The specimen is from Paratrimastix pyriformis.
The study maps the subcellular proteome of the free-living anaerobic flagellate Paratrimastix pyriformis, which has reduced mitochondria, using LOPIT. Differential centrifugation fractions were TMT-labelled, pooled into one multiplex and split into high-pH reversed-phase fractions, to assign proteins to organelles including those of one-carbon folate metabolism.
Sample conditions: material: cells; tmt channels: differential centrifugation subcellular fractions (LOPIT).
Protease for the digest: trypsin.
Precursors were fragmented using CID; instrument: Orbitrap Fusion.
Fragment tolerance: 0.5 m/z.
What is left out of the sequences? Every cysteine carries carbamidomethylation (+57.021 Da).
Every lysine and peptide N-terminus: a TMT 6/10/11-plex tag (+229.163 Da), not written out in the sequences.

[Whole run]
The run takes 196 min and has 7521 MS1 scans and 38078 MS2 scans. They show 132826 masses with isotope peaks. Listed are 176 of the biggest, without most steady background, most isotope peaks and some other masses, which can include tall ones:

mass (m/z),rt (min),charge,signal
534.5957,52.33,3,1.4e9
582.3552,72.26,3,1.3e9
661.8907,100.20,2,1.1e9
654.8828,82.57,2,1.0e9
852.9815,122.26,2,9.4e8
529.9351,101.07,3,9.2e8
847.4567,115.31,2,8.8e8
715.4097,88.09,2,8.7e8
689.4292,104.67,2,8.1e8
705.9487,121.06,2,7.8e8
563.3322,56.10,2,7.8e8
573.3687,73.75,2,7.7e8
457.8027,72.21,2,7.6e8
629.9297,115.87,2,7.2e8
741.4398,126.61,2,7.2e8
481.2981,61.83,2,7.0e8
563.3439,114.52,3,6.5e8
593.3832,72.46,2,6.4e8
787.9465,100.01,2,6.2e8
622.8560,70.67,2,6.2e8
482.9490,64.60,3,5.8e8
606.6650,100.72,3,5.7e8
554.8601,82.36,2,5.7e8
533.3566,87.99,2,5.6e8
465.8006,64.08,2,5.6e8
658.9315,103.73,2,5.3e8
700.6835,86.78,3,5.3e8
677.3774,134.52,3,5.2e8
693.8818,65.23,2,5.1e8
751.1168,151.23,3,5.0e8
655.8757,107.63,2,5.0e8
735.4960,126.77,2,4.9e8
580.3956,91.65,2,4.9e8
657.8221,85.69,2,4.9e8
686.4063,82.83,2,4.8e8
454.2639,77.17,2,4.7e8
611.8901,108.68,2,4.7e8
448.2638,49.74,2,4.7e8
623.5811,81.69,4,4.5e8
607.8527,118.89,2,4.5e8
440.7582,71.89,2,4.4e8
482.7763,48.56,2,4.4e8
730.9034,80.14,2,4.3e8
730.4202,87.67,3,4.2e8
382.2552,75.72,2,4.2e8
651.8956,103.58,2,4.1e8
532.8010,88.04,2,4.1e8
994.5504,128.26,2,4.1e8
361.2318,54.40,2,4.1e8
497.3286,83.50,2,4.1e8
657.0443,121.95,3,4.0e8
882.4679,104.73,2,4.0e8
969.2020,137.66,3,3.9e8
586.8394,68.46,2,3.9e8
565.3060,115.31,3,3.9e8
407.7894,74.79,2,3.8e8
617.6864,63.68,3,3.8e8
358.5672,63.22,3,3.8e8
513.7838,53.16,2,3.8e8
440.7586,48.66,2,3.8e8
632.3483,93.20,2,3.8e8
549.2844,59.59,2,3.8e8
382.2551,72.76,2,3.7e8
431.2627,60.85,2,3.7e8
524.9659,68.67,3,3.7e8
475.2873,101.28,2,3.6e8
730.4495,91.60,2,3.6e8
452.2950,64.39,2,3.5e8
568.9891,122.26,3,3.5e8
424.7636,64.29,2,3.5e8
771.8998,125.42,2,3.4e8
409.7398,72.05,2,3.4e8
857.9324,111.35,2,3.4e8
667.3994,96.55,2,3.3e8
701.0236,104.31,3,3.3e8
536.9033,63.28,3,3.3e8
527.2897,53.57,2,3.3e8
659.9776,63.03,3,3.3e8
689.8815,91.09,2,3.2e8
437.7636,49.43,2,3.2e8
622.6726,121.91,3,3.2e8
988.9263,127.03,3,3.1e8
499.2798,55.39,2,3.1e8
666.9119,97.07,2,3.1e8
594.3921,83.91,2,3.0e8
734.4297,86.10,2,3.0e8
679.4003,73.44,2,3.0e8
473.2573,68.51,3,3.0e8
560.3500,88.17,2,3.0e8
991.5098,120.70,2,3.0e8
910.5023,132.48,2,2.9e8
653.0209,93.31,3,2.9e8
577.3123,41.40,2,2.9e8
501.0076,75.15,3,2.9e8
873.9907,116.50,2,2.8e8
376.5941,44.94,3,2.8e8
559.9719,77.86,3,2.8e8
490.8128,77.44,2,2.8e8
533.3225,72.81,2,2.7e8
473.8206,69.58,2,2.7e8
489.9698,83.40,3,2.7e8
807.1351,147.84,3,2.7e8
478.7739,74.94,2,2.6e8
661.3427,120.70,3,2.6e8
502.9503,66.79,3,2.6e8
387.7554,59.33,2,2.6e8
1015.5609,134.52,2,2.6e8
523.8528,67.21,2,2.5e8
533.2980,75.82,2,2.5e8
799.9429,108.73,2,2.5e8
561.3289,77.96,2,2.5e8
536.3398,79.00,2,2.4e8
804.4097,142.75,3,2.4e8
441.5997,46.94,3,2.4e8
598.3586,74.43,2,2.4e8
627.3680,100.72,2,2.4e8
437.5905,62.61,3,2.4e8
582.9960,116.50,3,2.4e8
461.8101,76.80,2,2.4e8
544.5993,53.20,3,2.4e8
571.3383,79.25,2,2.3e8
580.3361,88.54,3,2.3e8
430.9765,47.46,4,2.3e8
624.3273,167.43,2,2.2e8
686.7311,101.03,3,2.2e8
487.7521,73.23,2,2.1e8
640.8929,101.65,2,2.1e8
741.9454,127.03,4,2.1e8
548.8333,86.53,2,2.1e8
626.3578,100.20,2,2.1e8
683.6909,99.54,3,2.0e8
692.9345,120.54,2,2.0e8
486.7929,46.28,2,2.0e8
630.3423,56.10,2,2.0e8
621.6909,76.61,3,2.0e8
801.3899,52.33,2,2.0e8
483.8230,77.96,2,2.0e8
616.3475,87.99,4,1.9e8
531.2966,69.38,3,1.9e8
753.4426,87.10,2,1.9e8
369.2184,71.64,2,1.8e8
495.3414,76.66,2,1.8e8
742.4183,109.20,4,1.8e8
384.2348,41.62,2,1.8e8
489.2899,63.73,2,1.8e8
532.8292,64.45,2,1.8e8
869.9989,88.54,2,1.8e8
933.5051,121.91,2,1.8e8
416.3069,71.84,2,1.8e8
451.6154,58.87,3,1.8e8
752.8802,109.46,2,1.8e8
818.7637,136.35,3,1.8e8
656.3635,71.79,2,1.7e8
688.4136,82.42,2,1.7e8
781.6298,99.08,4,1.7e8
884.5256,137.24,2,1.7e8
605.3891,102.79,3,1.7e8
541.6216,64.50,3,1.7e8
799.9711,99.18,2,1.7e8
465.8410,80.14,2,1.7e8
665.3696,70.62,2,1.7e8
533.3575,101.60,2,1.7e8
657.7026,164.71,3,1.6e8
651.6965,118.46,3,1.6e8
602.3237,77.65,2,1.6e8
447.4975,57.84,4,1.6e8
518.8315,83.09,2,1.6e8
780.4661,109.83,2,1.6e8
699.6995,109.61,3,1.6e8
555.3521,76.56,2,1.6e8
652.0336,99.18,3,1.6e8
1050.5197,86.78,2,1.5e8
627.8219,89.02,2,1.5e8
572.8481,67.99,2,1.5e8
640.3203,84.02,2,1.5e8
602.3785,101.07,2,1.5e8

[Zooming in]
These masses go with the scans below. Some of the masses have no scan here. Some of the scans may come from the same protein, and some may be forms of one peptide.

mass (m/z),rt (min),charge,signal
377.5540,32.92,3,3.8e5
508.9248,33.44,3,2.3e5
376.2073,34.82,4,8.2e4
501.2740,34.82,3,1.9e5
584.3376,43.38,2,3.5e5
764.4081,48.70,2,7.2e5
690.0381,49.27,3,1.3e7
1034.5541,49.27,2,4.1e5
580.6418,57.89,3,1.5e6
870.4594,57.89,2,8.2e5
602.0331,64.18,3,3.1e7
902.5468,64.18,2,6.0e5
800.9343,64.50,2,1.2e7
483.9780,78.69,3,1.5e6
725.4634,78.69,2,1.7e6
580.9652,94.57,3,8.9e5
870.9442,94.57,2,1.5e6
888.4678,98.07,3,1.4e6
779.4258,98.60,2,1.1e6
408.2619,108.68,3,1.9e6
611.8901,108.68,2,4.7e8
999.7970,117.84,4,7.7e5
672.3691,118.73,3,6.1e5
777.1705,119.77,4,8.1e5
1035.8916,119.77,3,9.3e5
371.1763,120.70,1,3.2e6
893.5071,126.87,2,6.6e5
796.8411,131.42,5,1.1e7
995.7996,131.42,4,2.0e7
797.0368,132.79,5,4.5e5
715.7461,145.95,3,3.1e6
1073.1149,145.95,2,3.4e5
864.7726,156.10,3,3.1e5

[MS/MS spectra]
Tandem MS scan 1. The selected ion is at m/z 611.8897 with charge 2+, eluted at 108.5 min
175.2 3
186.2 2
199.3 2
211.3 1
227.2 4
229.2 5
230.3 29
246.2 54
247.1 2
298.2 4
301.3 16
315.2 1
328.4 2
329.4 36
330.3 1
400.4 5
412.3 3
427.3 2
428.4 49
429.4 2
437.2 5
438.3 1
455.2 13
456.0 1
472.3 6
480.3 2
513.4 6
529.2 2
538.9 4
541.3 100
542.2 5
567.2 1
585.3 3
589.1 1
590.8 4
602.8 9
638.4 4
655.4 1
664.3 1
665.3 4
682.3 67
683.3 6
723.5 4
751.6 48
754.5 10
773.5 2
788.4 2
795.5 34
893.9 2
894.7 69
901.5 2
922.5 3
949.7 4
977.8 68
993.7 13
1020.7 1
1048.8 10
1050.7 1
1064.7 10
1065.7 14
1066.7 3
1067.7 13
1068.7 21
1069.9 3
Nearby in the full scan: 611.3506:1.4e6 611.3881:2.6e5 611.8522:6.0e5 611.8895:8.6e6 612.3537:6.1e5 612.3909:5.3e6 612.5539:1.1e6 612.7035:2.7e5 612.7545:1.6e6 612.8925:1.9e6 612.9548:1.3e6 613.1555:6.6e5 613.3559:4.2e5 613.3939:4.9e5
Peptide matches:
  VVIPLPEAR, 99%
Fragment annotation: y1 at 175.2 | y2-NH3 at 229.2 | y2 at 246.2 | a1 at 301.3 | b1 at 329.4 | a2 at 400.4 | b2 at 428.4 | b2 isotope at 429.4 | y4-NH3 at 455.2 | y4 at 472.3 | a3 at 513.4 | b3 at 541.3 | b3 isotope at 542.2 | y5 at 585.3 | parent-H2O²⁺ at 602.8 | b4 at 638.4 | y6-NH3 at 665.3 | y6 at 682.3 | y6 isotope at 683.3 | a5 at 723.5 | b5 at 751.6 | y7 at 795.5 | y8 at 894.7 | a7 at 949.7 | b7 at 977.8 | b8 at 1048.8

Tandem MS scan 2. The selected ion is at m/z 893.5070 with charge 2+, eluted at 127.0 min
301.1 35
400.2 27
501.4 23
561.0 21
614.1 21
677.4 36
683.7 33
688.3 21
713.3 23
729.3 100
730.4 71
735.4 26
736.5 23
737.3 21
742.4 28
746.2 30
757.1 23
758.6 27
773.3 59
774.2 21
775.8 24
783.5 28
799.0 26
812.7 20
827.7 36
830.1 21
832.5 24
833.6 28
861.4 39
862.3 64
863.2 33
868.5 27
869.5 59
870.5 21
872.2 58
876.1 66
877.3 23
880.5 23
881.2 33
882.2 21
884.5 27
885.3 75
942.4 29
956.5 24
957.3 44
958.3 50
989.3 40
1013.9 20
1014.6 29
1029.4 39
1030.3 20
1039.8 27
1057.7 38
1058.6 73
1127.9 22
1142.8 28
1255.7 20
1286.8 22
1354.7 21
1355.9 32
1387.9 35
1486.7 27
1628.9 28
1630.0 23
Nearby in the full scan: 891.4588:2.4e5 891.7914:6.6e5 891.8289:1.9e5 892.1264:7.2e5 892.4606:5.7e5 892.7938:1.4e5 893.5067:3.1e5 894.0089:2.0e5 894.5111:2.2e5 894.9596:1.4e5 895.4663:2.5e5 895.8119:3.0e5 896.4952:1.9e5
Peptide matches:
  AVTLDQGVIVEAWR, 99%
Fragment annotation: b1 at 301.1 | b2 at 400.2 | b3 at 501.4 | b5 at 729.3 | y6 at 773.3 | y6 isotope at 774.2 | parent-H2O²⁺ at 884.5 | y9 at 1057.7 | b11 at 1354.7

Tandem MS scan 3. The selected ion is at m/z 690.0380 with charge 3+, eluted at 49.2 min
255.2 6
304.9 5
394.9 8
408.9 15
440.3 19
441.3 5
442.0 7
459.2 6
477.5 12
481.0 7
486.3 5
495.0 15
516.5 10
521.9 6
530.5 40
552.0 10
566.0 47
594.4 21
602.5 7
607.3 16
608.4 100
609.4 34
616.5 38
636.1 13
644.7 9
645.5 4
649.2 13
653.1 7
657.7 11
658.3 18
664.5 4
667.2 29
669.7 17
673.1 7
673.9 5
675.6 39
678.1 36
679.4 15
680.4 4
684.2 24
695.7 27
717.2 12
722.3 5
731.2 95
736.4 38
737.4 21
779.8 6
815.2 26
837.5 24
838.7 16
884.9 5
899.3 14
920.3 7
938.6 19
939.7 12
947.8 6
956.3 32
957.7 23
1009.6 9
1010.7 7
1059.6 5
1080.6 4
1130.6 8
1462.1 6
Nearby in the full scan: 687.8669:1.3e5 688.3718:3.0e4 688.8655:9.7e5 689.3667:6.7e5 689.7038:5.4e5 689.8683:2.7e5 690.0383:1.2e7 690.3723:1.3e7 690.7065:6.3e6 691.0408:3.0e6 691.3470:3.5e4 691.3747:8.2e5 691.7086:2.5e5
Peptide matches:
  ATREETAAATTGAPAPAPR, 99%
Fragment annotation: y2-NH3 at 255.2 | y6²⁺ at 304.9 | b5²⁺ at 408.9 | y4 at 440.3 | y4 isotope at 441.3 | b6²⁺ at 459.2 | b7²⁺ at 495.0 | b8²⁺ or a3 at 530.5 | b9²⁺ at 566.0 | b10-H2O²⁺ at 607.3 | y6 at 608.4 | y6 isotope at 609.4 | b10²⁺ at 616.5 | b11-NH3²⁺ or b11-H2O²⁺ at 658.3 | b11²⁺ at 667.2 | y7 at 679.4 | y7 isotope at 680.4 | parent-H2O³⁺ at 684.2 | b12²⁺ at 695.7 | b13²⁺ at 731.2 | y8 at 736.4 | y8 isotope at 737.4 | b14²⁺ at 779.8 | b15²⁺ at 815.2 | y9 at 837.5 | y9 isotope at 838.7 | y18²⁺ at 884.9 | b17²⁺ at 899.3 | y10 at 938.6 | y10 isotope at 939.7 | b18²⁺ at 947.8 | y11 at 1009.6 | y11 isotope at 1010.7 | b8 at 1059.6 | y12 at 1080.6 | b9 at 1130.6

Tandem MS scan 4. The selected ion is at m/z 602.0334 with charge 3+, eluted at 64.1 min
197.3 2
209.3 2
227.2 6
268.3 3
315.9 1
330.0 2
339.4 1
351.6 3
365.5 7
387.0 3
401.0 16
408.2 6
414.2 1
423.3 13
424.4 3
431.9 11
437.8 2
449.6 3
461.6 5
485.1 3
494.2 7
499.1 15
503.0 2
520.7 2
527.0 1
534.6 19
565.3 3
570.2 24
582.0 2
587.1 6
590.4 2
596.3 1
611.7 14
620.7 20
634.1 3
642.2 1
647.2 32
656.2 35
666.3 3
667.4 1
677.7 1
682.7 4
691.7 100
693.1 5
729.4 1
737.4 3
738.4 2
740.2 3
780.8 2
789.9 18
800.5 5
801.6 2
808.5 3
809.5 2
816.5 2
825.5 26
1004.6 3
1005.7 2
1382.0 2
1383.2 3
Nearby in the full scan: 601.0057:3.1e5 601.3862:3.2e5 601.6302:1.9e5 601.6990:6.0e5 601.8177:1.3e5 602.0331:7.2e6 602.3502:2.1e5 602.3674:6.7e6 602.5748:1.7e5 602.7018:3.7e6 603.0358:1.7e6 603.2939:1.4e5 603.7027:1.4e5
Peptide matches:
  KAAAPVAATAAPVAH, 99%
Fragment annotation: y2 at 227.2 | b2²⁺ at 330.0 | b3²⁺ at 365.5 | b4²⁺ at 401.0 | y4 at 423.3 | y4 isotope at 424.4 | b5²⁺ at 449.6 | y5 at 494.2 | b6²⁺ at 499.1 | y11²⁺ at 503.0 | b7²⁺ at 534.6 | y6 at 565.3 | b8²⁺ at 570.2 | b9-H2O²⁺ or b9-NH3²⁺ at 611.7 | b9²⁺ at 620.7 | b10-H2O²⁺ at 647.2 | b10²⁺ at 656.2 | y7 at 666.3 | y7 isotope at 667.4 | b11²⁺ at 691.7 | y8 at 737.4 | y8 isotope at 738.4 | b12²⁺ at 740.2 | b13²⁺ at 789.9 | b4 at 800.5 | b4 isotope at 801.6 | y9 at 808.5 | y9 isotope at 809.5 | b14²⁺ at 825.5 | y11 at 1004.6

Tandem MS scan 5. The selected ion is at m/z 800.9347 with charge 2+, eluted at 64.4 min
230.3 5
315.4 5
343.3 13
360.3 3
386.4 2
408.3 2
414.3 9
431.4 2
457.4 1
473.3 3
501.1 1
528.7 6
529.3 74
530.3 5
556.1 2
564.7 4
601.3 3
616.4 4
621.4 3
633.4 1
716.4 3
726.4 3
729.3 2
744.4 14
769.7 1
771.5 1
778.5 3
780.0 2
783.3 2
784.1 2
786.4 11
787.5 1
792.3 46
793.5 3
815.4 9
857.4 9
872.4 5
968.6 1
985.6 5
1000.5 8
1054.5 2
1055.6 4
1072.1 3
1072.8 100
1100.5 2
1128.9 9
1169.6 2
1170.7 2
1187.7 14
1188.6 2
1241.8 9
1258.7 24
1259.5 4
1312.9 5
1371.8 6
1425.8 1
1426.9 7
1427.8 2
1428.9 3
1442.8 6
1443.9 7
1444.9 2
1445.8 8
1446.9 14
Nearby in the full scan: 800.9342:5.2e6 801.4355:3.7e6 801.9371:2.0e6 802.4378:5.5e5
Peptide matches:
  LADSQAGQQLANR, 99%
Fragment annotation: a1 at 315.4 | b1 at 343.3 | y3 at 360.3 | a2 at 386.4 | b2 at 414.3 | y4 at 473.3 | b3 at 529.3 | b3 isotope at 530.3 | y5 at 601.3 | b4 at 616.4 | a5 at 716.4 | b5-H2O at 726.4 | y6 at 729.3 | b5 at 744.4 | y7 at 786.4 | parent-H2O²⁺ at 792.3 | b6 at 815.4 | y8 at 857.4 | b7 at 872.4 | y9 at 985.6 | b8 at 1000.5 | y10-NH3 at 1055.6 | y10 at 1072.8 | b9 at 1128.9 | y11 at 1187.7 | y11 isotope at 1188.6 | b10 at 1241.8 | y12 at 1258.7 | y12 isotope at 1259.5 | b11 at 1312.9 | b12 at 1426.9 | b12 isotope at 1427.8

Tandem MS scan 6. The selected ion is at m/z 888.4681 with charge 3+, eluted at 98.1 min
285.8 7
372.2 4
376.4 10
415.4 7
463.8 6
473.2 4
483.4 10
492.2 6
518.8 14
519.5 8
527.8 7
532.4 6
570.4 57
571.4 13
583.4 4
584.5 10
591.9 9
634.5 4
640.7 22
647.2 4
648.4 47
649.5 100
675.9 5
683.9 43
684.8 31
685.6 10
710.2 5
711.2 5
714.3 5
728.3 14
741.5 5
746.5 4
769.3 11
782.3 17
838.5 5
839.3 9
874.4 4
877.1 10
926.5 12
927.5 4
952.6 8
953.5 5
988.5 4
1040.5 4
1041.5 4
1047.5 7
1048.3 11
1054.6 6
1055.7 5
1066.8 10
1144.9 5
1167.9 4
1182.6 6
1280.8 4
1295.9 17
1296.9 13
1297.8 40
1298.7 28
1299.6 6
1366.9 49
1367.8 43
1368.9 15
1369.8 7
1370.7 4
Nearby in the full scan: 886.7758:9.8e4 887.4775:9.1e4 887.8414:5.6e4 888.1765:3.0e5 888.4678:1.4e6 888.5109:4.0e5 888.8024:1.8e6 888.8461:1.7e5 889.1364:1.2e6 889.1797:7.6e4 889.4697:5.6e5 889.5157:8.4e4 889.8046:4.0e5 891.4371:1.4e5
Peptide matches:
  GQPAGELTAQIAPCNPDGSPPK, 99%
Fragment annotation: y1 at 376.4 | y3 at 570.4 | y3 isotope at 571.4 | b4 at 583.4 | b10²⁺ or y9-H2O²⁺ at 591.9 | b11²⁺ at 648.4 | y10²⁺ at 649.5 | b12²⁺ at 683.9 | y7 at 926.5 | y7 isotope at 927.5 | b9 at 1054.6 | b21²⁺ at 1144.9 | y10-NH3 at 1280.8 | b11 at 1295.9 | b11 isotope at 1296.9 | y10 at 1297.8 | y10 isotope at 1298.7 | b12 at 1366.9 | b12 isotope at 1367.8

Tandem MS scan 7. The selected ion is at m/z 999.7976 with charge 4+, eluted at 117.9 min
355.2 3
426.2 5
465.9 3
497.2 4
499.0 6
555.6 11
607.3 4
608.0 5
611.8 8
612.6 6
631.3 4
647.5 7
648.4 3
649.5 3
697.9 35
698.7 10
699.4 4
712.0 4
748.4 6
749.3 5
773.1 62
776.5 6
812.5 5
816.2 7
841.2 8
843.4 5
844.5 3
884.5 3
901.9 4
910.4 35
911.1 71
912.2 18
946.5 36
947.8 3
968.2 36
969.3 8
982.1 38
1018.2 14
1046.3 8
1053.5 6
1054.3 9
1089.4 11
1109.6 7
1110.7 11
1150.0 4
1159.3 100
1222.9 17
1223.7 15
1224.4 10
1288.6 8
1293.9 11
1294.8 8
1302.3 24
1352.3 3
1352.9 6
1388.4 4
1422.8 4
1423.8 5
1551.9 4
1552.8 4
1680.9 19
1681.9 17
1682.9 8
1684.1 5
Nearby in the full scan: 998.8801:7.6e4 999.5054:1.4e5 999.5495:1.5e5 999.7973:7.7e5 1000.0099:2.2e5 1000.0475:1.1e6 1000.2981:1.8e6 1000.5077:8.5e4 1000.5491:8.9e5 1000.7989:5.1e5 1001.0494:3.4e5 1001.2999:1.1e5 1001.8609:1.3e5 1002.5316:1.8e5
Peptide matches:
  IGTNM[Oxidation]YALLAEEEPQEAAPVQTPPKPVAAEK, 99%
Fragment annotation: b8²⁺ at 555.6 | y4 at 647.5 | y4 isotope at 648.4 | y16³⁺ or y9²⁺ at 697.9 | y18³⁺ at 773.1 | y19³⁺ at 816.2 | b13²⁺ at 841.2 | y14²⁺ at 946.5 | y15²⁺ at 982.1 | b16²⁺ at 1018.2 | y16²⁺ at 1046.3 | b18²⁺ at 1089.4 | b8 at 1109.6 | b9 at 1222.9 | b9 isotope at 1223.7 | b10 at 1293.9 | b10 isotope at 1294.8 | y21²⁺ at 1352.3 | b11 at 1422.8 | b12 at 1551.9 | b12 isotope at 1552.8 | b13 at 1680.9 | b13 isotope at 1681.9

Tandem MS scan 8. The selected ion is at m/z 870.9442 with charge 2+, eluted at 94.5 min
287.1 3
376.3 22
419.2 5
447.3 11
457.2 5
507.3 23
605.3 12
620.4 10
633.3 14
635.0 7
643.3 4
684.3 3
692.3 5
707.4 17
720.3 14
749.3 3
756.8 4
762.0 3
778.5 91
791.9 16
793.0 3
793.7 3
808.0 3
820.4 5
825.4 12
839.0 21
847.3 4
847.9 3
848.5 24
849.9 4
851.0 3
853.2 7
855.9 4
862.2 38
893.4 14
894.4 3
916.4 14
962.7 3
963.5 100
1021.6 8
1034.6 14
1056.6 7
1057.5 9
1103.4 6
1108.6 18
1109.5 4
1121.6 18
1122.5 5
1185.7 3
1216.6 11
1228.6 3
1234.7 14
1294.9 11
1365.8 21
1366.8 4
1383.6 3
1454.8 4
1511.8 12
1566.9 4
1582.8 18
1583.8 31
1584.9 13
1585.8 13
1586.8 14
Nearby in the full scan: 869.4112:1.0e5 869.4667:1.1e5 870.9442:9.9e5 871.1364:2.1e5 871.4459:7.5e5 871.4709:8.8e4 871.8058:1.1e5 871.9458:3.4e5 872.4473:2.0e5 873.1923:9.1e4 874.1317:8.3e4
Peptide matches:
  GCWSQDASIMK, 99%
Fragment annotation: b1 at 287.1 | y1 at 376.3 | a2 at 419.2 | b2 at 447.3 | y2 at 507.3 | a3 at 605.3 | y3 at 620.4 | b3 at 633.3 | a4 at 692.3 | y4 at 707.4 | b4 at 720.3 | y5 at 778.5 | a5 at 820.4 | b5 at 848.5 | parent-H2O²⁺ at 862.2 | y6 at 893.4 | y6 isotope at 894.4 | b6 at 963.5 | y7 at 1021.6 | b7 at 1034.6 | b8-H2O at 1103.4 | y8 at 1108.6 | y8 isotope at 1109.5 | b8 at 1121.6 | b8 isotope at 1122.5 | b9-H2O at 1216.6 | b9 at 1234.7 | y9 at 1294.9 | b10 at 1365.8 | b10 isotope at 1366.8 | y10 at 1454.8

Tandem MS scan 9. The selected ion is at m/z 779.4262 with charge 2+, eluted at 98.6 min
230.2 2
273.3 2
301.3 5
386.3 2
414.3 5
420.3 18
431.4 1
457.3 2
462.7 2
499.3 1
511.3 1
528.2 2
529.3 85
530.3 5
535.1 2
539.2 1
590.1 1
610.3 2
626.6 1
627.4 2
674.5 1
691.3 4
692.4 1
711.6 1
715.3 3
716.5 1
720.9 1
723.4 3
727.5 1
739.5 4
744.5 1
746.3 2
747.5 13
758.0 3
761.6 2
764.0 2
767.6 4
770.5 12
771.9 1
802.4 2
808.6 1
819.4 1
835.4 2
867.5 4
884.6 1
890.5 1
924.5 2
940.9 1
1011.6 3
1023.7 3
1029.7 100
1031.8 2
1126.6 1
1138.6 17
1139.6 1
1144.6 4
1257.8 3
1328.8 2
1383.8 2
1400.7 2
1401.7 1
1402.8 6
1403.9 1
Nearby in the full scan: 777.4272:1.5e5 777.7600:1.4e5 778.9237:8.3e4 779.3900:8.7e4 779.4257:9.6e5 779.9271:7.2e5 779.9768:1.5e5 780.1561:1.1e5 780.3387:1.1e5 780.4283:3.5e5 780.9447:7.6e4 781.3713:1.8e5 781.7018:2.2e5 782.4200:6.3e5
Peptide matches:
  ALDPLQGVDSASR, 99%
Fragment annotation: a1 at 273.3 | b1 at 301.3 | b2 at 414.3 | y4 at 420.3 | b3 at 529.3 | b3 isotope at 530.3 | y7 at 691.3 | y7 isotope at 692.4 | b5 at 739.5 | parent-H2O²⁺ at 770.5 | b6 at 867.5 | b7 at 924.5 | y10-H2O at 1011.6 | b8 at 1023.7 | y10 at 1029.7 | b9 at 1138.6 | b9 isotope at 1139.6 | y11 at 1144.6 | y12 at 1257.8

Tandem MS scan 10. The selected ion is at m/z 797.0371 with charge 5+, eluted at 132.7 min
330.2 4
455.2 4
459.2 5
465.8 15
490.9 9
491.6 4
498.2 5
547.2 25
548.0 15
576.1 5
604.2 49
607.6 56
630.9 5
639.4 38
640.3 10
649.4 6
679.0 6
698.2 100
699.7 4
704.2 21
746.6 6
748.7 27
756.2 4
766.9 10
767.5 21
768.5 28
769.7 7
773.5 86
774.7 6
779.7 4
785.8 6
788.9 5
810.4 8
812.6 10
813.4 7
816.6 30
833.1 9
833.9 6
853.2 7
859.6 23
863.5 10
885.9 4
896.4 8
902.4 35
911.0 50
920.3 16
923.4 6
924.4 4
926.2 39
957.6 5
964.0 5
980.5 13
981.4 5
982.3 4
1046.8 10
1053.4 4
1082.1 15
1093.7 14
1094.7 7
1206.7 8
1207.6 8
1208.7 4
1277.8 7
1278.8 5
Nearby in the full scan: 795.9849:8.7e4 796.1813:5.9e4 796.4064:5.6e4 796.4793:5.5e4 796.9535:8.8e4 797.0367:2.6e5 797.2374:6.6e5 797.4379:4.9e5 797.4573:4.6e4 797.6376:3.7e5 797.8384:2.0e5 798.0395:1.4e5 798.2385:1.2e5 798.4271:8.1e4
Peptide matches:
  IGTNMYALLAEEEPQEAAPVQ[Deamidated]TPPKPVAAEK, 60%
  IGTNMYALLAEEEPQ[Deamidated]EAAPVQTPPKPVAAEK, 15%
  IGTNMYALLAEEEPQEAAPVQTPPKPVAAEK isolated at M+1, 5%
Fragment annotation (first sequence): b7²⁺ at 490.9 | b10²⁺ at 639.4 | y16³⁺ or y9²⁺ at 698.2 | b11²⁺ at 704.2 | y10²⁺ at 748.7 | b12²⁺ at 768.5 | y18³⁺ at 773.5 | b13²⁺ at 833.1 | y21³⁺ at 902.4 | y13²⁺ at 911.0 | y22³⁺ at 926.2 | b7 at 980.5 | b7 isotope at 981.4 | y16²⁺ at 1046.8 | b8 at 1093.7 | b8 isotope at 1094.7 | b9 at 1206.7 | b10 at 1277.8 | b10 isotope at 1278.8

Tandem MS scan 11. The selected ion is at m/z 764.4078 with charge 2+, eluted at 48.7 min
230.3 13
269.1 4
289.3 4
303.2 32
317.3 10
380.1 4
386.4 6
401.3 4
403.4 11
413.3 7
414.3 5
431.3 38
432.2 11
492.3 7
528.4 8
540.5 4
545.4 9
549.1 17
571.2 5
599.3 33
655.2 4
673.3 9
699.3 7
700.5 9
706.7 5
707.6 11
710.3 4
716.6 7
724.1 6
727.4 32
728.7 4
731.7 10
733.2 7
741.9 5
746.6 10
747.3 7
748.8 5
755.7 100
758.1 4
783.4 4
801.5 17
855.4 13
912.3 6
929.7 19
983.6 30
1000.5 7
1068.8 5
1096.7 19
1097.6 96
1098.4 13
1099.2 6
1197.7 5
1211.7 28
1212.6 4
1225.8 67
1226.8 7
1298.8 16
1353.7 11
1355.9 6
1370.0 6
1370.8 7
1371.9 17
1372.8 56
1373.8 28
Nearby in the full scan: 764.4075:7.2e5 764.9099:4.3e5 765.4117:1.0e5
Peptide matches:
  SNPAQQQLEQR, 99%
Fragment annotation: a1 at 289.3 | y2 at 303.2 | b1 at 317.3 | y6²⁺ at 401.3 | a2 at 403.4 | b2-H2O at 413.3 | b2 at 431.3 | y3 at 432.2 | b3 at 528.4 | y4 at 545.4 | b4 at 599.3 | y5 at 673.3 | a5 at 699.3 | b5 at 727.4 | parent-H2O²⁺ at 755.7 | y6-H2O at 783.4 | y6 at 801.5 | b6 at 855.4 | y7 at 929.7 | b7 at 983.6 | y8 at 1000.5 | b8 at 1096.7 | y9 at 1097.6 | a9 at 1197.7 | y10 at 1211.7 | y10 isotope at 1212.6 | b9 at 1225.8 | b9 isotope at 1226.8 | b10 at 1353.7

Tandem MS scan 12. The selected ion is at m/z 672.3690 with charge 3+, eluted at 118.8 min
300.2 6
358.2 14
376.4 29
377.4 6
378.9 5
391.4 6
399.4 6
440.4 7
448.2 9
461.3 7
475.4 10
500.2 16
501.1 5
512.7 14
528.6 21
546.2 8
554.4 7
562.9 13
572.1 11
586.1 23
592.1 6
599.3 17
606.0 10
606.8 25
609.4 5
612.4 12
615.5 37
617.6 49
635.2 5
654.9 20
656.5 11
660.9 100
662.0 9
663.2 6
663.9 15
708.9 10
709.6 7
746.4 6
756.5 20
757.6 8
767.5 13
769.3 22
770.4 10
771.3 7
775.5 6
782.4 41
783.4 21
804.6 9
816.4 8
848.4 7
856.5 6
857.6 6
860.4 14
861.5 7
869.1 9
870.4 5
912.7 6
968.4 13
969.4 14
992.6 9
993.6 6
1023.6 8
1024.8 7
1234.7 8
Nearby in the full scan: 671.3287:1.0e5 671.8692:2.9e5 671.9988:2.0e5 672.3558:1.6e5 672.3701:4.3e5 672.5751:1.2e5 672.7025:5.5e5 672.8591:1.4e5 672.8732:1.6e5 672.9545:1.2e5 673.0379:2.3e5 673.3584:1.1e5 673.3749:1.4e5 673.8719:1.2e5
Peptide matches:
  QPVDIPIYNFVTHSR, 99%
Fragment annotation: y5²⁺ at 300.2 | b1 at 358.2 | y4 at 500.2 | y4 isotope at 501.1 | y8²⁺ at 512.7 | b3 at 554.4 | y5 at 599.3 | y10²⁺ at 617.6 | b10²⁺ at 708.9 | y6 at 746.4 | b5 at 782.4 | b5 isotope at 783.4 | y7 at 860.4 | b7 at 992.6 | b7 isotope at 993.6 | y8 at 1023.6 | y8 isotope at 1024.8

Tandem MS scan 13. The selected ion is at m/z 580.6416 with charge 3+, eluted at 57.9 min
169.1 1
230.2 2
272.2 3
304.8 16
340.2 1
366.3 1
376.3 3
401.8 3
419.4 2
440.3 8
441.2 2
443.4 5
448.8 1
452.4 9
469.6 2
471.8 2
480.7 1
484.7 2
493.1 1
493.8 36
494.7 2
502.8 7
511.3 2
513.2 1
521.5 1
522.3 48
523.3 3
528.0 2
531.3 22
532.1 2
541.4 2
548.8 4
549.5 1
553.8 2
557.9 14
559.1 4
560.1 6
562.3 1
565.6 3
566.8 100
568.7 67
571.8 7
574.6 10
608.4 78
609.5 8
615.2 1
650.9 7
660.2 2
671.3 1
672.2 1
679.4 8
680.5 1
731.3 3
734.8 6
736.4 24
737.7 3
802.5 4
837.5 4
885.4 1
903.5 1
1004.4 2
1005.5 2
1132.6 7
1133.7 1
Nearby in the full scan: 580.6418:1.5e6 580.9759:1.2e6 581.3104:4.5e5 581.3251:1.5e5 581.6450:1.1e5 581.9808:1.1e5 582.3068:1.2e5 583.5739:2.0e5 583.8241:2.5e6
Against scan 3, the neutral mass is about 328.19 Da lighter. The peaks in common include that scan's y4, y6, y6²⁺, y7, y8 and y9. Moved by the same mass, divided by the ion's charge: that scan's b8 to 731.3 (b5 here), b9 to 802.5 (b6 here), b10²⁺ to 452.4 (b7²⁺ here), b11²⁺ to 502.8 (b8²⁺ here), b12²⁺ to 531.3 (b9²⁺ here).
Peptide matches:
  EETAAATTGAPAPAPR, 99%
Fragment annotation: y2 at 272.2 | y6²⁺ at 304.8 | y4 at 440.3 | y4 isotope at 441.2 | b7²⁺ at 452.4 | b8-H2O²⁺ at 493.8 | b8²⁺ at 502.8 | b9-H2O²⁺ at 522.3 | b9²⁺ at 531.3 | b10-H2O²⁺ at 557.9 | b10²⁺ at 566.8 | parent-H2O³⁺ at 574.6 | y6 at 608.4 | y6 isotope at 609.5 | b12²⁺ at 650.9 | y7 at 679.4 | y7 isotope at 680.5 | b5 at 731.3 | b14²⁺ at 734.8 | y8 at 736.4 | b6 at 802.5 | y9 at 837.5 | b10 at 1132.6 | b10 isotope at 1133.7

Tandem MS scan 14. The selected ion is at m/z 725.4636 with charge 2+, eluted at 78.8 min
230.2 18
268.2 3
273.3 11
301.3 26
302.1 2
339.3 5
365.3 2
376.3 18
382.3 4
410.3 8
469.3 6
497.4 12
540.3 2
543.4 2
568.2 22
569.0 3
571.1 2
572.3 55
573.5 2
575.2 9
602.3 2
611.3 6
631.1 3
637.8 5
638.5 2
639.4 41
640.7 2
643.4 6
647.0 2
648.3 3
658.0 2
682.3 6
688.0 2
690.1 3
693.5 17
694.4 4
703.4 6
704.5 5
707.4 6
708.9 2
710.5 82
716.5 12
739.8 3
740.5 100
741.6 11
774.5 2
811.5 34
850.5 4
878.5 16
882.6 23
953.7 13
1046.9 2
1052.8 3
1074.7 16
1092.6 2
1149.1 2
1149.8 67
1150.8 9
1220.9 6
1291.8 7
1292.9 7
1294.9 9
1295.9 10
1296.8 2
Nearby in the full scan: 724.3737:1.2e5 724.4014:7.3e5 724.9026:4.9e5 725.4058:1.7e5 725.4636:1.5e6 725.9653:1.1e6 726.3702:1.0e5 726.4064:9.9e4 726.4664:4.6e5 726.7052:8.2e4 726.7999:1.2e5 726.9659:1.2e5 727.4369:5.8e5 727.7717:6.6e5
Peptide matches:
  APVAAAPAPVK, 99%
Fragment annotation: a1 at 273.3 | b1 at 301.3 | y1 at 376.3 | a3 at 469.3 | b3 at 497.4 | b4 at 568.2 | y3 at 572.3 | y3 isotope at 573.5 | y10²⁺ at 575.2 | b5 at 639.4 | y4 at 643.4 | b6-NH3 at 693.5 | b6-NH3 isotope at 694.4 | b6 at 710.5 | parent-H2O²⁺ at 716.5 | y5 at 740.5 | y5 isotope at 741.6 | y6 at 811.5 | a8 at 850.5 | b8 at 878.5 | y7 at 882.6 | y8 at 953.7 | y9 at 1052.8 | b10 at 1074.7 | y10 at 1149.8 | y10 isotope at 1150.8

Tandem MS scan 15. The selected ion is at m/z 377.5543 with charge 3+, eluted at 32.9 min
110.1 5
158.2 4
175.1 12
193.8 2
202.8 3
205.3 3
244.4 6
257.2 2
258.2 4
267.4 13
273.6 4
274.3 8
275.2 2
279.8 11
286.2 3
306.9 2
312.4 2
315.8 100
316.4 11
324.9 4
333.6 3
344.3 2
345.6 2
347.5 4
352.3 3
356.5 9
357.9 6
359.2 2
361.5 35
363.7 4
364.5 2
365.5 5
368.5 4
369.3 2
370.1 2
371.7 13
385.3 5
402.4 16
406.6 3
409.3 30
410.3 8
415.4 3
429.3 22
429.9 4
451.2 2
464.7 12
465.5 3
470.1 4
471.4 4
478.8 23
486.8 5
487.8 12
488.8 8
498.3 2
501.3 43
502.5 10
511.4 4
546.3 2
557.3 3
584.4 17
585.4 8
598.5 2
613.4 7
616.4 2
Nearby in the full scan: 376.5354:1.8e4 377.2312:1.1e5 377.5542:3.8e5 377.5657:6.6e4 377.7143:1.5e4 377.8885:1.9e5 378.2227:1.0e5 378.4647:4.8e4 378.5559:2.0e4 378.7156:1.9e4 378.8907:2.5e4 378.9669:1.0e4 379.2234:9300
Peptide matches:
  REDVQVR, 99%
Fragment annotation: y1 at 175.1 | y2 at 274.3 | b3²⁺ at 315.8 | b4-H2O²⁺ at 356.5 | parent-H2O³⁺ at 371.7 | y3 at 402.4 | b5²⁺ at 429.3 | b6²⁺ at 478.8 | y4 at 501.3 | y5 at 616.4

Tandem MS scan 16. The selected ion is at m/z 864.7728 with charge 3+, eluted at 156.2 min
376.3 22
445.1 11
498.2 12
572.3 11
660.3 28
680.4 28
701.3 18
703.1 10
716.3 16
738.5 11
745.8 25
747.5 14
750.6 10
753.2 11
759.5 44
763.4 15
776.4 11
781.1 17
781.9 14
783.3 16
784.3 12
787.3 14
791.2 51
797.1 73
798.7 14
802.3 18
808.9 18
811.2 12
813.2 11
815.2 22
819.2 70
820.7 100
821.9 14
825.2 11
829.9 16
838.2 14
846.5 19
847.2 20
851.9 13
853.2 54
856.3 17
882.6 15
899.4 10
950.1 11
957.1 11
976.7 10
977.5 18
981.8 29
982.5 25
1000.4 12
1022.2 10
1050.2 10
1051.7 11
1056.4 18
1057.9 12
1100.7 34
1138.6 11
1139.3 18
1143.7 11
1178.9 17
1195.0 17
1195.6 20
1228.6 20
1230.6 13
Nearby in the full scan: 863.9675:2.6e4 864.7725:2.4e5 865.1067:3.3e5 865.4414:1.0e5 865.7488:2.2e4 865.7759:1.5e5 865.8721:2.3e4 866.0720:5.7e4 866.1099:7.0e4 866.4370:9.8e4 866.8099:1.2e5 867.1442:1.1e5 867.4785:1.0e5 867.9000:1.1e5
Peptide matches:
  EEATPVSLSSFLADSQAGQQLAN, 90%
Fragment annotation: y4 at 445.1 | b4 at 660.3 | y7 at 701.3 | b12²⁺ at 745.8 | b6 at 856.3 | b15²⁺ at 882.6 | b17²⁺ at 981.8 | b8 at 1056.4 | b20²⁺ at 1138.6 | b9 at 1143.7 | b21²⁺ at 1195.0 | b10 or b22²⁺ at 1230.6

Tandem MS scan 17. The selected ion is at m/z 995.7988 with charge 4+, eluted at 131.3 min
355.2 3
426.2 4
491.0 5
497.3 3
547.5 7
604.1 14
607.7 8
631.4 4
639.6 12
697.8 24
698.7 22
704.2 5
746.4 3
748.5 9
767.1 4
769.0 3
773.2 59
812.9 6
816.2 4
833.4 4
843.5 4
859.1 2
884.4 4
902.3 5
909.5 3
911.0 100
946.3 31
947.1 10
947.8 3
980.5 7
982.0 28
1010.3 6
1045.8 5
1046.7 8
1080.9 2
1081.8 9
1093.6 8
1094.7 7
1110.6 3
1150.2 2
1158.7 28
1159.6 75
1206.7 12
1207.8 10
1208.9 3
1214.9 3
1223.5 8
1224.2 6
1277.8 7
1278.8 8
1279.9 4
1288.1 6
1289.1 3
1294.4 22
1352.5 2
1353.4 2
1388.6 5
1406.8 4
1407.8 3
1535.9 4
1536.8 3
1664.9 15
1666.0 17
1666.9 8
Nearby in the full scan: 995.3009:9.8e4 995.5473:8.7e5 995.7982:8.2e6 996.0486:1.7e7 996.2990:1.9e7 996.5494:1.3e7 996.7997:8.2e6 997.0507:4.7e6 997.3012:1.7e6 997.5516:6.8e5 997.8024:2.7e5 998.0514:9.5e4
Relative to scan 7, this peptide measures about 16.00 Da lighter. Recurring here: that scan's y15²⁺, y18³⁺ and y21²⁺. Shifted by that mass: that scan's b8 to 1093.6, b9 to 1206.7, b10 to 1277.8, b11 to 1406.8, b12 to 1535.9.
Peptide matches:
  IGTNMYALLAEEEPQEAAPVQTPPKPVAAEK, 99%
Fragment annotation: b9²⁺ at 604.1 | b10²⁺ at 639.6 | y16³⁺ or y9²⁺ at 697.8 | y10²⁺ at 748.5 | y18³⁺ at 773.2 | y6 at 843.5 | b6 at 909.5 | y13²⁺ at 911.0 | b7 at 980.5 | y15²⁺ at 982.0 | b8 at 1093.6 | y18²⁺ at 1158.7 | b9 at 1206.7 | b9 isotope at 1207.8 | y19²⁺ at 1223.5 | b10 at 1277.8 | y20-H2O²⁺ at 1278.8 | y21²⁺ at 1352.5 | b11 at 1406.8 | b11 isotope at 1407.8 | b12 at 1535.9 | b12 isotope at 1536.8 | b13 at 1664.9 | b13 isotope at 1666.0

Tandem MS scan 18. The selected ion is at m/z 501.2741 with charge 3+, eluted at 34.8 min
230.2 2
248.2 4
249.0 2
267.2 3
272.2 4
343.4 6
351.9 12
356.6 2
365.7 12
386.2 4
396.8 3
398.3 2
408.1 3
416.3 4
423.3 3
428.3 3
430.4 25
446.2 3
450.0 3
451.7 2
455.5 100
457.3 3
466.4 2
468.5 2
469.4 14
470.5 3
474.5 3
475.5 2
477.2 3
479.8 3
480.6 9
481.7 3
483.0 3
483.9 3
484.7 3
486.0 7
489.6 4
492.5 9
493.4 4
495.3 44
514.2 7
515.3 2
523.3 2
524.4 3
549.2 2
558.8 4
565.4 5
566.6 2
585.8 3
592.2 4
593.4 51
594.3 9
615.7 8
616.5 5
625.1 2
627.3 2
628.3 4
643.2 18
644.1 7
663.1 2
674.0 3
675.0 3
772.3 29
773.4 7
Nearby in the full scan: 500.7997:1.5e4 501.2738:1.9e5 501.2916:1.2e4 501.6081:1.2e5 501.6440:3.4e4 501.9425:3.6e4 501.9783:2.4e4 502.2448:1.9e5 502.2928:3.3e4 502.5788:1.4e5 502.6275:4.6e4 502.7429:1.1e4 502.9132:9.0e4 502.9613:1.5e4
Peptide matches:
  LLHHEEQNPR, 99%
Fragment annotation: y2 at 272.2 | b4²⁺ at 365.7 | y3 at 386.2 | a2 at 428.3 | b5²⁺ at 430.4 | y7²⁺ at 455.5 | y4 at 514.2 | y4 isotope at 515.3 | b7²⁺ at 558.8 | a3 at 565.4 | b3 at 593.4 | b3 isotope at 594.3 | y5 at 643.2 | y5 isotope at 644.1 | y6 at 772.3 | y6 isotope at 773.4

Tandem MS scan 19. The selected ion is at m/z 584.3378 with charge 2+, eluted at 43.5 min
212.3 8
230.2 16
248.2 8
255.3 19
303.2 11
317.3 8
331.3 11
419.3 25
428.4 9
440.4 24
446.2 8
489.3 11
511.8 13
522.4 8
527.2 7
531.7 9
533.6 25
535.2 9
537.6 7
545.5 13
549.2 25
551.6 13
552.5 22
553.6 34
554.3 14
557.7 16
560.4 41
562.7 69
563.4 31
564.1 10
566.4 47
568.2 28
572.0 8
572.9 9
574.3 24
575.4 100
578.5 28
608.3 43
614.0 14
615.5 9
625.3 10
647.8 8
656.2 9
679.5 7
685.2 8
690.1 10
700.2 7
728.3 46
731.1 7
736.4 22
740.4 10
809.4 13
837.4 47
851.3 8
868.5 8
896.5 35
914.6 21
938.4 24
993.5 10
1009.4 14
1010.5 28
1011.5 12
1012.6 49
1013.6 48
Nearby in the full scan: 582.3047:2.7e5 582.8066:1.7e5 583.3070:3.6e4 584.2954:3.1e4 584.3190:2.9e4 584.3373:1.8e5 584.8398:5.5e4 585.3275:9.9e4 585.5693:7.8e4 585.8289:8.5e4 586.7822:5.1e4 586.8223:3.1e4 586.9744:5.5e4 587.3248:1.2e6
Relative to scan 13, this peptide measures about 572.24 Da lighter. Shared peaks include scan 13's y4, y6, y7, y8 and y9. Shifted by that mass: scan 13's b10 to 560.4 (b4 here).
Peptide matches:
  TTGAPAPAPR, 99%
Fragment annotation: a1 at 303.2 | b1 at 331.3 | y9²⁺ at 419.3 | y4 at 440.4 | b3 at 489.3 | b4 at 560.4 | parent-H2O²⁺ at 575.4 | y6 at 608.3 | y7 at 679.5 | b6 at 728.3 | y8 at 736.4 | y9 at 837.4 | b8 at 896.5 | b9 at 993.5

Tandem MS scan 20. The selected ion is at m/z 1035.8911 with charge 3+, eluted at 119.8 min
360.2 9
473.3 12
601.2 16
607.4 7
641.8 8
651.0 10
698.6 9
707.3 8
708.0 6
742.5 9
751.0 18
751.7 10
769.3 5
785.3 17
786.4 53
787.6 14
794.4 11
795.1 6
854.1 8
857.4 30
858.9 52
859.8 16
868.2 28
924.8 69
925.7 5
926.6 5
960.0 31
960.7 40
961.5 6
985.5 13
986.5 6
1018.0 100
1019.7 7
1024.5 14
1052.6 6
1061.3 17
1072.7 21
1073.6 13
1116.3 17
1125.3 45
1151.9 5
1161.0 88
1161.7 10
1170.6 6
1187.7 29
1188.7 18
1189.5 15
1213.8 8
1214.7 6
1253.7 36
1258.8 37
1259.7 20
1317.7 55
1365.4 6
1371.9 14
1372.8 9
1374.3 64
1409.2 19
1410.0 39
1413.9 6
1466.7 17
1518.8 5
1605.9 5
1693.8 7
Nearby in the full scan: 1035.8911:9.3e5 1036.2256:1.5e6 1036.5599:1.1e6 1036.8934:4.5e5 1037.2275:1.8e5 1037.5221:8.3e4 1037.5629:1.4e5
Compared with scan 5, this peptide measures about 1504.80 Da heavier. Shared peaks include that scan's y4, y5, y7, y8, y9, y10, y11 and y12.
Peptide matches:
  KEEATPVSLSSFLADSQAGQQLANR, 99%
Fragment annotation: y3 at 360.2 | y4 at 473.3 | y5 at 601.2 | b7²⁺ at 607.4 | b8²⁺ at 651.0 | b2-H2O at 698.6 | b10²⁺ or y14-H2O²⁺ at 751.0 | y7 at 786.4 | b11²⁺ or y15-H2O²⁺ at 794.4 | y8 at 857.4 | b12²⁺ at 868.2 | b13²⁺ at 924.8 | b14²⁺ at 960.0 | y9 at 985.5 | y9 isotope at 986.5 | b15²⁺ at 1018.0 | b16²⁺ at 1061.3 | y10 at 1072.7 | y10 isotope at 1073.6 | b17-H2O²⁺ at 1116.3 | b17²⁺ at 1125.3 | b18-H2O²⁺ at 1151.9 | b18²⁺ at 1161.0 | y11-NH3 at 1170.6 | y11 at 1187.7 | y11 isotope at 1188.7 | b7 at 1213.8 | b7 isotope at 1214.7 | b20²⁺ at 1253.7 | y12 at 1258.8 | y12 isotope at 1259.7 | b21²⁺ at 1317.7 | y13 at 1371.9 | y13 isotope at 1372.8 | b23²⁺ at 1409.2 | b9 at 1413.9 | b24²⁺ at 1466.7 | y14 at 1518.8 | y15 at 1605.9

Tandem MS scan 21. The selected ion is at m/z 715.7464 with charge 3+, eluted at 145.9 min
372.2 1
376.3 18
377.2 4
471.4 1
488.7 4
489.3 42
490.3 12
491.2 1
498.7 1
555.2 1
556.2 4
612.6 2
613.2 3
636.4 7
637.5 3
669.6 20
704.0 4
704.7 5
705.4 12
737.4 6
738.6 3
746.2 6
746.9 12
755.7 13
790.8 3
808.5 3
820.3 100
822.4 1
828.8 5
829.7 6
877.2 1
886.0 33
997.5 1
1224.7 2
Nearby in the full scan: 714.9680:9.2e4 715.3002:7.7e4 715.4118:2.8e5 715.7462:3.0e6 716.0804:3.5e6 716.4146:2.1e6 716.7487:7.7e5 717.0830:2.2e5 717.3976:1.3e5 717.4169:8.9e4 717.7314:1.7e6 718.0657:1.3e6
Peptide matches:
  AAPAEPTELDLATFLK, 99%
Fragment annotation: b2 at 372.2 | y1 at 376.3 | y1 isotope at 377.2 | y2 at 489.3 | y2 isotope at 490.3 | y3 at 636.4 | y3 isotope at 637.5 | b11²⁺ at 669.6 | y4 at 737.4 | y4 isotope at 738.6 | b13²⁺ at 755.7 | y5 at 808.5 | b14-H2O²⁺ at 820.3 | b14²⁺ at 828.8 | b15²⁺ at 886.0

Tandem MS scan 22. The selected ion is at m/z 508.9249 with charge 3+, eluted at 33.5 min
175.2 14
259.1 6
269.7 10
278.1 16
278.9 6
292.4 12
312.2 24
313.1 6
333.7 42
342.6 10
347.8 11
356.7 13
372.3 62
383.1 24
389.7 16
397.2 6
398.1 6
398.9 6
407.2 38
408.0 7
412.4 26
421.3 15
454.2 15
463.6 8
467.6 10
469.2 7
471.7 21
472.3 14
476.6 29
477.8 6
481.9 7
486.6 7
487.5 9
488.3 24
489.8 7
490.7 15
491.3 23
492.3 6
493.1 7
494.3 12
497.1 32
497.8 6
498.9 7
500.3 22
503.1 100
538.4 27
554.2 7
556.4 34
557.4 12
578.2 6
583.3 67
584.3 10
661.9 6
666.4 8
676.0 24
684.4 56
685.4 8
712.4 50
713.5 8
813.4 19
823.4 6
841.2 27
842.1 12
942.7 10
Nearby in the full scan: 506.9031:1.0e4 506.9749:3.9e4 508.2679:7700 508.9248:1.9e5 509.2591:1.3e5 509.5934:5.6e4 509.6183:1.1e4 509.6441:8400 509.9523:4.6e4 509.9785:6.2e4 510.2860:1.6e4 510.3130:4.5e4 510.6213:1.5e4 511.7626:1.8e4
Peptide matches:
  AAPSQEEAEAHR, 99%
Fragment annotation: y1 at 175.2 | y5²⁺ at 292.4 | y2 at 312.2 | y6-H2O²⁺ at 347.8 | y6²⁺ at 356.7 | b2 at 372.3 | y3 at 383.1 | b6²⁺ at 407.2 | y7-H2O²⁺ at 412.4 | y7²⁺ at 421.3 | b3 at 469.2 | b7²⁺ at 471.7 | y4-H2O at 494.3 | parent-H2O³⁺ at 503.1 | b4-H2O at 538.4 | b4 at 556.4 | b4 isotope at 557.4 | y5 at 583.3 | y5 isotope at 584.3 | b5-H2O at 666.4 | b11²⁺ at 676.0 | b5 at 684.4 | b5 isotope at 685.4 | y6 at 712.4 | y6 isotope at 713.5 | b6 at 813.4 | y7-H2O at 823.4

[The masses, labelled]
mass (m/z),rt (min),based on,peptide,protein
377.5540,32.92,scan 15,REDVQVR,Hyaluronan/mRNA-binding protein domain-containing protein (A0ABQ8U5Z8)
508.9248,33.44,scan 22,AAPSQEEAEAHR,Proteasome-associated protein ECM29 (A0ABQ8UJV9)
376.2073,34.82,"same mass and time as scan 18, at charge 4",LLHHEEQNPR,Proteasome-associated protein ECM29 (A0ABQ8UJV9)
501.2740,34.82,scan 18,LLHHEEQNPR,Proteasome-associated protein ECM29 (A0ABQ8UJV9)
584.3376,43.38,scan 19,TTGAPAPAPR,Hyaluronan/mRNA-binding protein domain-containing protein (A0ABQ8U5Z8)
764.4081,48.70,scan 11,SNPAQQQLEQR,Proteasome-associated protein ECM29 (A0ABQ8UJV9)
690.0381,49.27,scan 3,ATREETAAATTGAPAPAPR,Hyaluronan/mRNA-binding protein domain-containing protein (A0ABQ8U5Z8)
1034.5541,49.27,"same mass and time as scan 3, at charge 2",ATREETAAATTGAPAPAPR,Hyaluronan/mRNA-binding protein domain-containing protein (A0ABQ8U5Z8)
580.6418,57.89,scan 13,EETAAATTGAPAPAPR,Hyaluronan/mRNA-binding protein domain-containing protein (A0ABQ8U5Z8)
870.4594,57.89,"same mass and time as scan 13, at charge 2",EETAAATTGAPAPAPR,Hyaluronan/mRNA-binding protein domain-containing protein (A0ABQ8U5Z8)
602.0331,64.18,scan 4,KAAAPVAATAAPVAH,Hyaluronan/mRNA-binding protein domain-containing protein (A0ABQ8U5Z8)
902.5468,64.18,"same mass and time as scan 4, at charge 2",KAAAPVAATAAPVAH,Hyaluronan/mRNA-binding protein domain-containing protein (A0ABQ8U5Z8)
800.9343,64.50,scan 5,LADSQAGQQLANR,Hyaluronan/mRNA-binding protein domain-containing protein (A0ABQ8U5Z8)
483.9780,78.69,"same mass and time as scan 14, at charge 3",APVAAAPAPVK,Hyaluronan/mRNA-binding protein domain-containing protein (A0ABQ8U5Z8)
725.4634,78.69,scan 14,APVAAAPAPVK,Hyaluronan/mRNA-binding protein domain-containing protein (A0ABQ8U5Z8)
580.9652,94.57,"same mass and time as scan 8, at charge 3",GCWSQDASIMK,Beta-hexosaminidase (A0ABQ8UEY4)
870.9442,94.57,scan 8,GCWSQDASIMK,Beta-hexosaminidase (A0ABQ8UEY4)
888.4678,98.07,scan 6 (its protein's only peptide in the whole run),GQPAGELTAQIAPCNPDGSPPK,C2 domain-containing protein (A0ABQ8UD42) (rests on one peptide)
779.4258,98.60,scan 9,ALDPLQGVDSASR,Proteasome-associated protein ECM29 (A0ABQ8UJV9)
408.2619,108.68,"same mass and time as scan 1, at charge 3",VVIPLPEAR,Hyaluronan/mRNA-binding protein domain-containing protein (A0ABQ8U5Z8)
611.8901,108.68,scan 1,VVIPLPEAR,Hyaluronan/mRNA-binding protein domain-containing protein (A0ABQ8U5Z8)
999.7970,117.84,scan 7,IGTNM[Oxidation]YALLAEEEPQEAAPVQTPPKPVAAEK,Hyaluronan/mRNA-binding protein domain-containing protein (A0ABQ8U5Z8)
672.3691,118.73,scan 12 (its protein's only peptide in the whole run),QPVDIPIYNFVTHSR,uridine/cytidine kinase (A0ABQ8UAA0) (rests on one peptide)
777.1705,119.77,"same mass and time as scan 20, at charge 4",KEEATPVSLSSFLADSQAGQQLANR,Hyaluronan/mRNA-binding protein domain-containing protein (A0ABQ8U5Z8)
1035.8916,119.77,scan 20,KEEATPVSLSSFLADSQAGQQLANR,Hyaluronan/mRNA-binding protein domain-containing protein (A0ABQ8U5Z8)
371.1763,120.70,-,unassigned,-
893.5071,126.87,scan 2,AVTLDQGVIVEAWR,Beta-hexosaminidase (A0ABQ8UEY4)
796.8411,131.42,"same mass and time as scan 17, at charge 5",IGTNMYALLAEEEPQEAAPVQTPPKPVAAEK,Hyaluronan/mRNA-binding protein domain-containing protein (A0ABQ8U5Z8)
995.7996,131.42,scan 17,IGTNMYALLAEEEPQEAAPVQTPPKPVAAEK,Hyaluronan/mRNA-binding protein domain-containing protein (A0ABQ8U5Z8)
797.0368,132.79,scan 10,IGTNMYALLAEEEPQEAAPVQ[Deamidated]TPPKPVAAEK (modification uncertain),Hyaluronan/mRNA-binding protein domain-containing protein (A0ABQ8U5Z8)
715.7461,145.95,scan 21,AAPAEPTELDLATFLK,Hyaluronan/mRNA-binding protein domain-containing protein (A0ABQ8U5Z8)
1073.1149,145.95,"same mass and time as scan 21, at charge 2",AAPAEPTELDLATFLK,Hyaluronan/mRNA-binding protein domain-containing protein (A0ABQ8U5Z8)
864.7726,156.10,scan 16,EEATPVSLSSFLADSQAGQQLAN,Hyaluronan/mRNA-binding protein domain-containing protein (A0ABQ8U5Z8)

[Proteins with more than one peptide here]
- Scans 1, 3, 4, 5, 7, 10, 13, 14, 15, 16, 17, 19, 20 and 21: 12 peptides of Hyaluronan/mRNA-binding protein domain-containing protein (PAPYR_10430, A0ABQ8U5Z8). These scans cover residues 5-35, 42-52, 70-76, 132-147, 154-162, 203-227, 241-259 and 294-308 of its 308 residues.
- Scans 2 and 8: 2 peptides of Beta-hexosaminidase (PAPYR_6630, A0ABQ8UEY4). These scans cover residues 313-323 and 367-380 of its 518 residues.
- Scans 9, 11, 18 and 22: 4 peptides of Proteasome-associated protein ECM29 (PAPYR_4887, A0ABQ8UJV9). These scans cover residues 455-465, 706-718, 1837-1848 and 1916-1925 of its 2239 residues.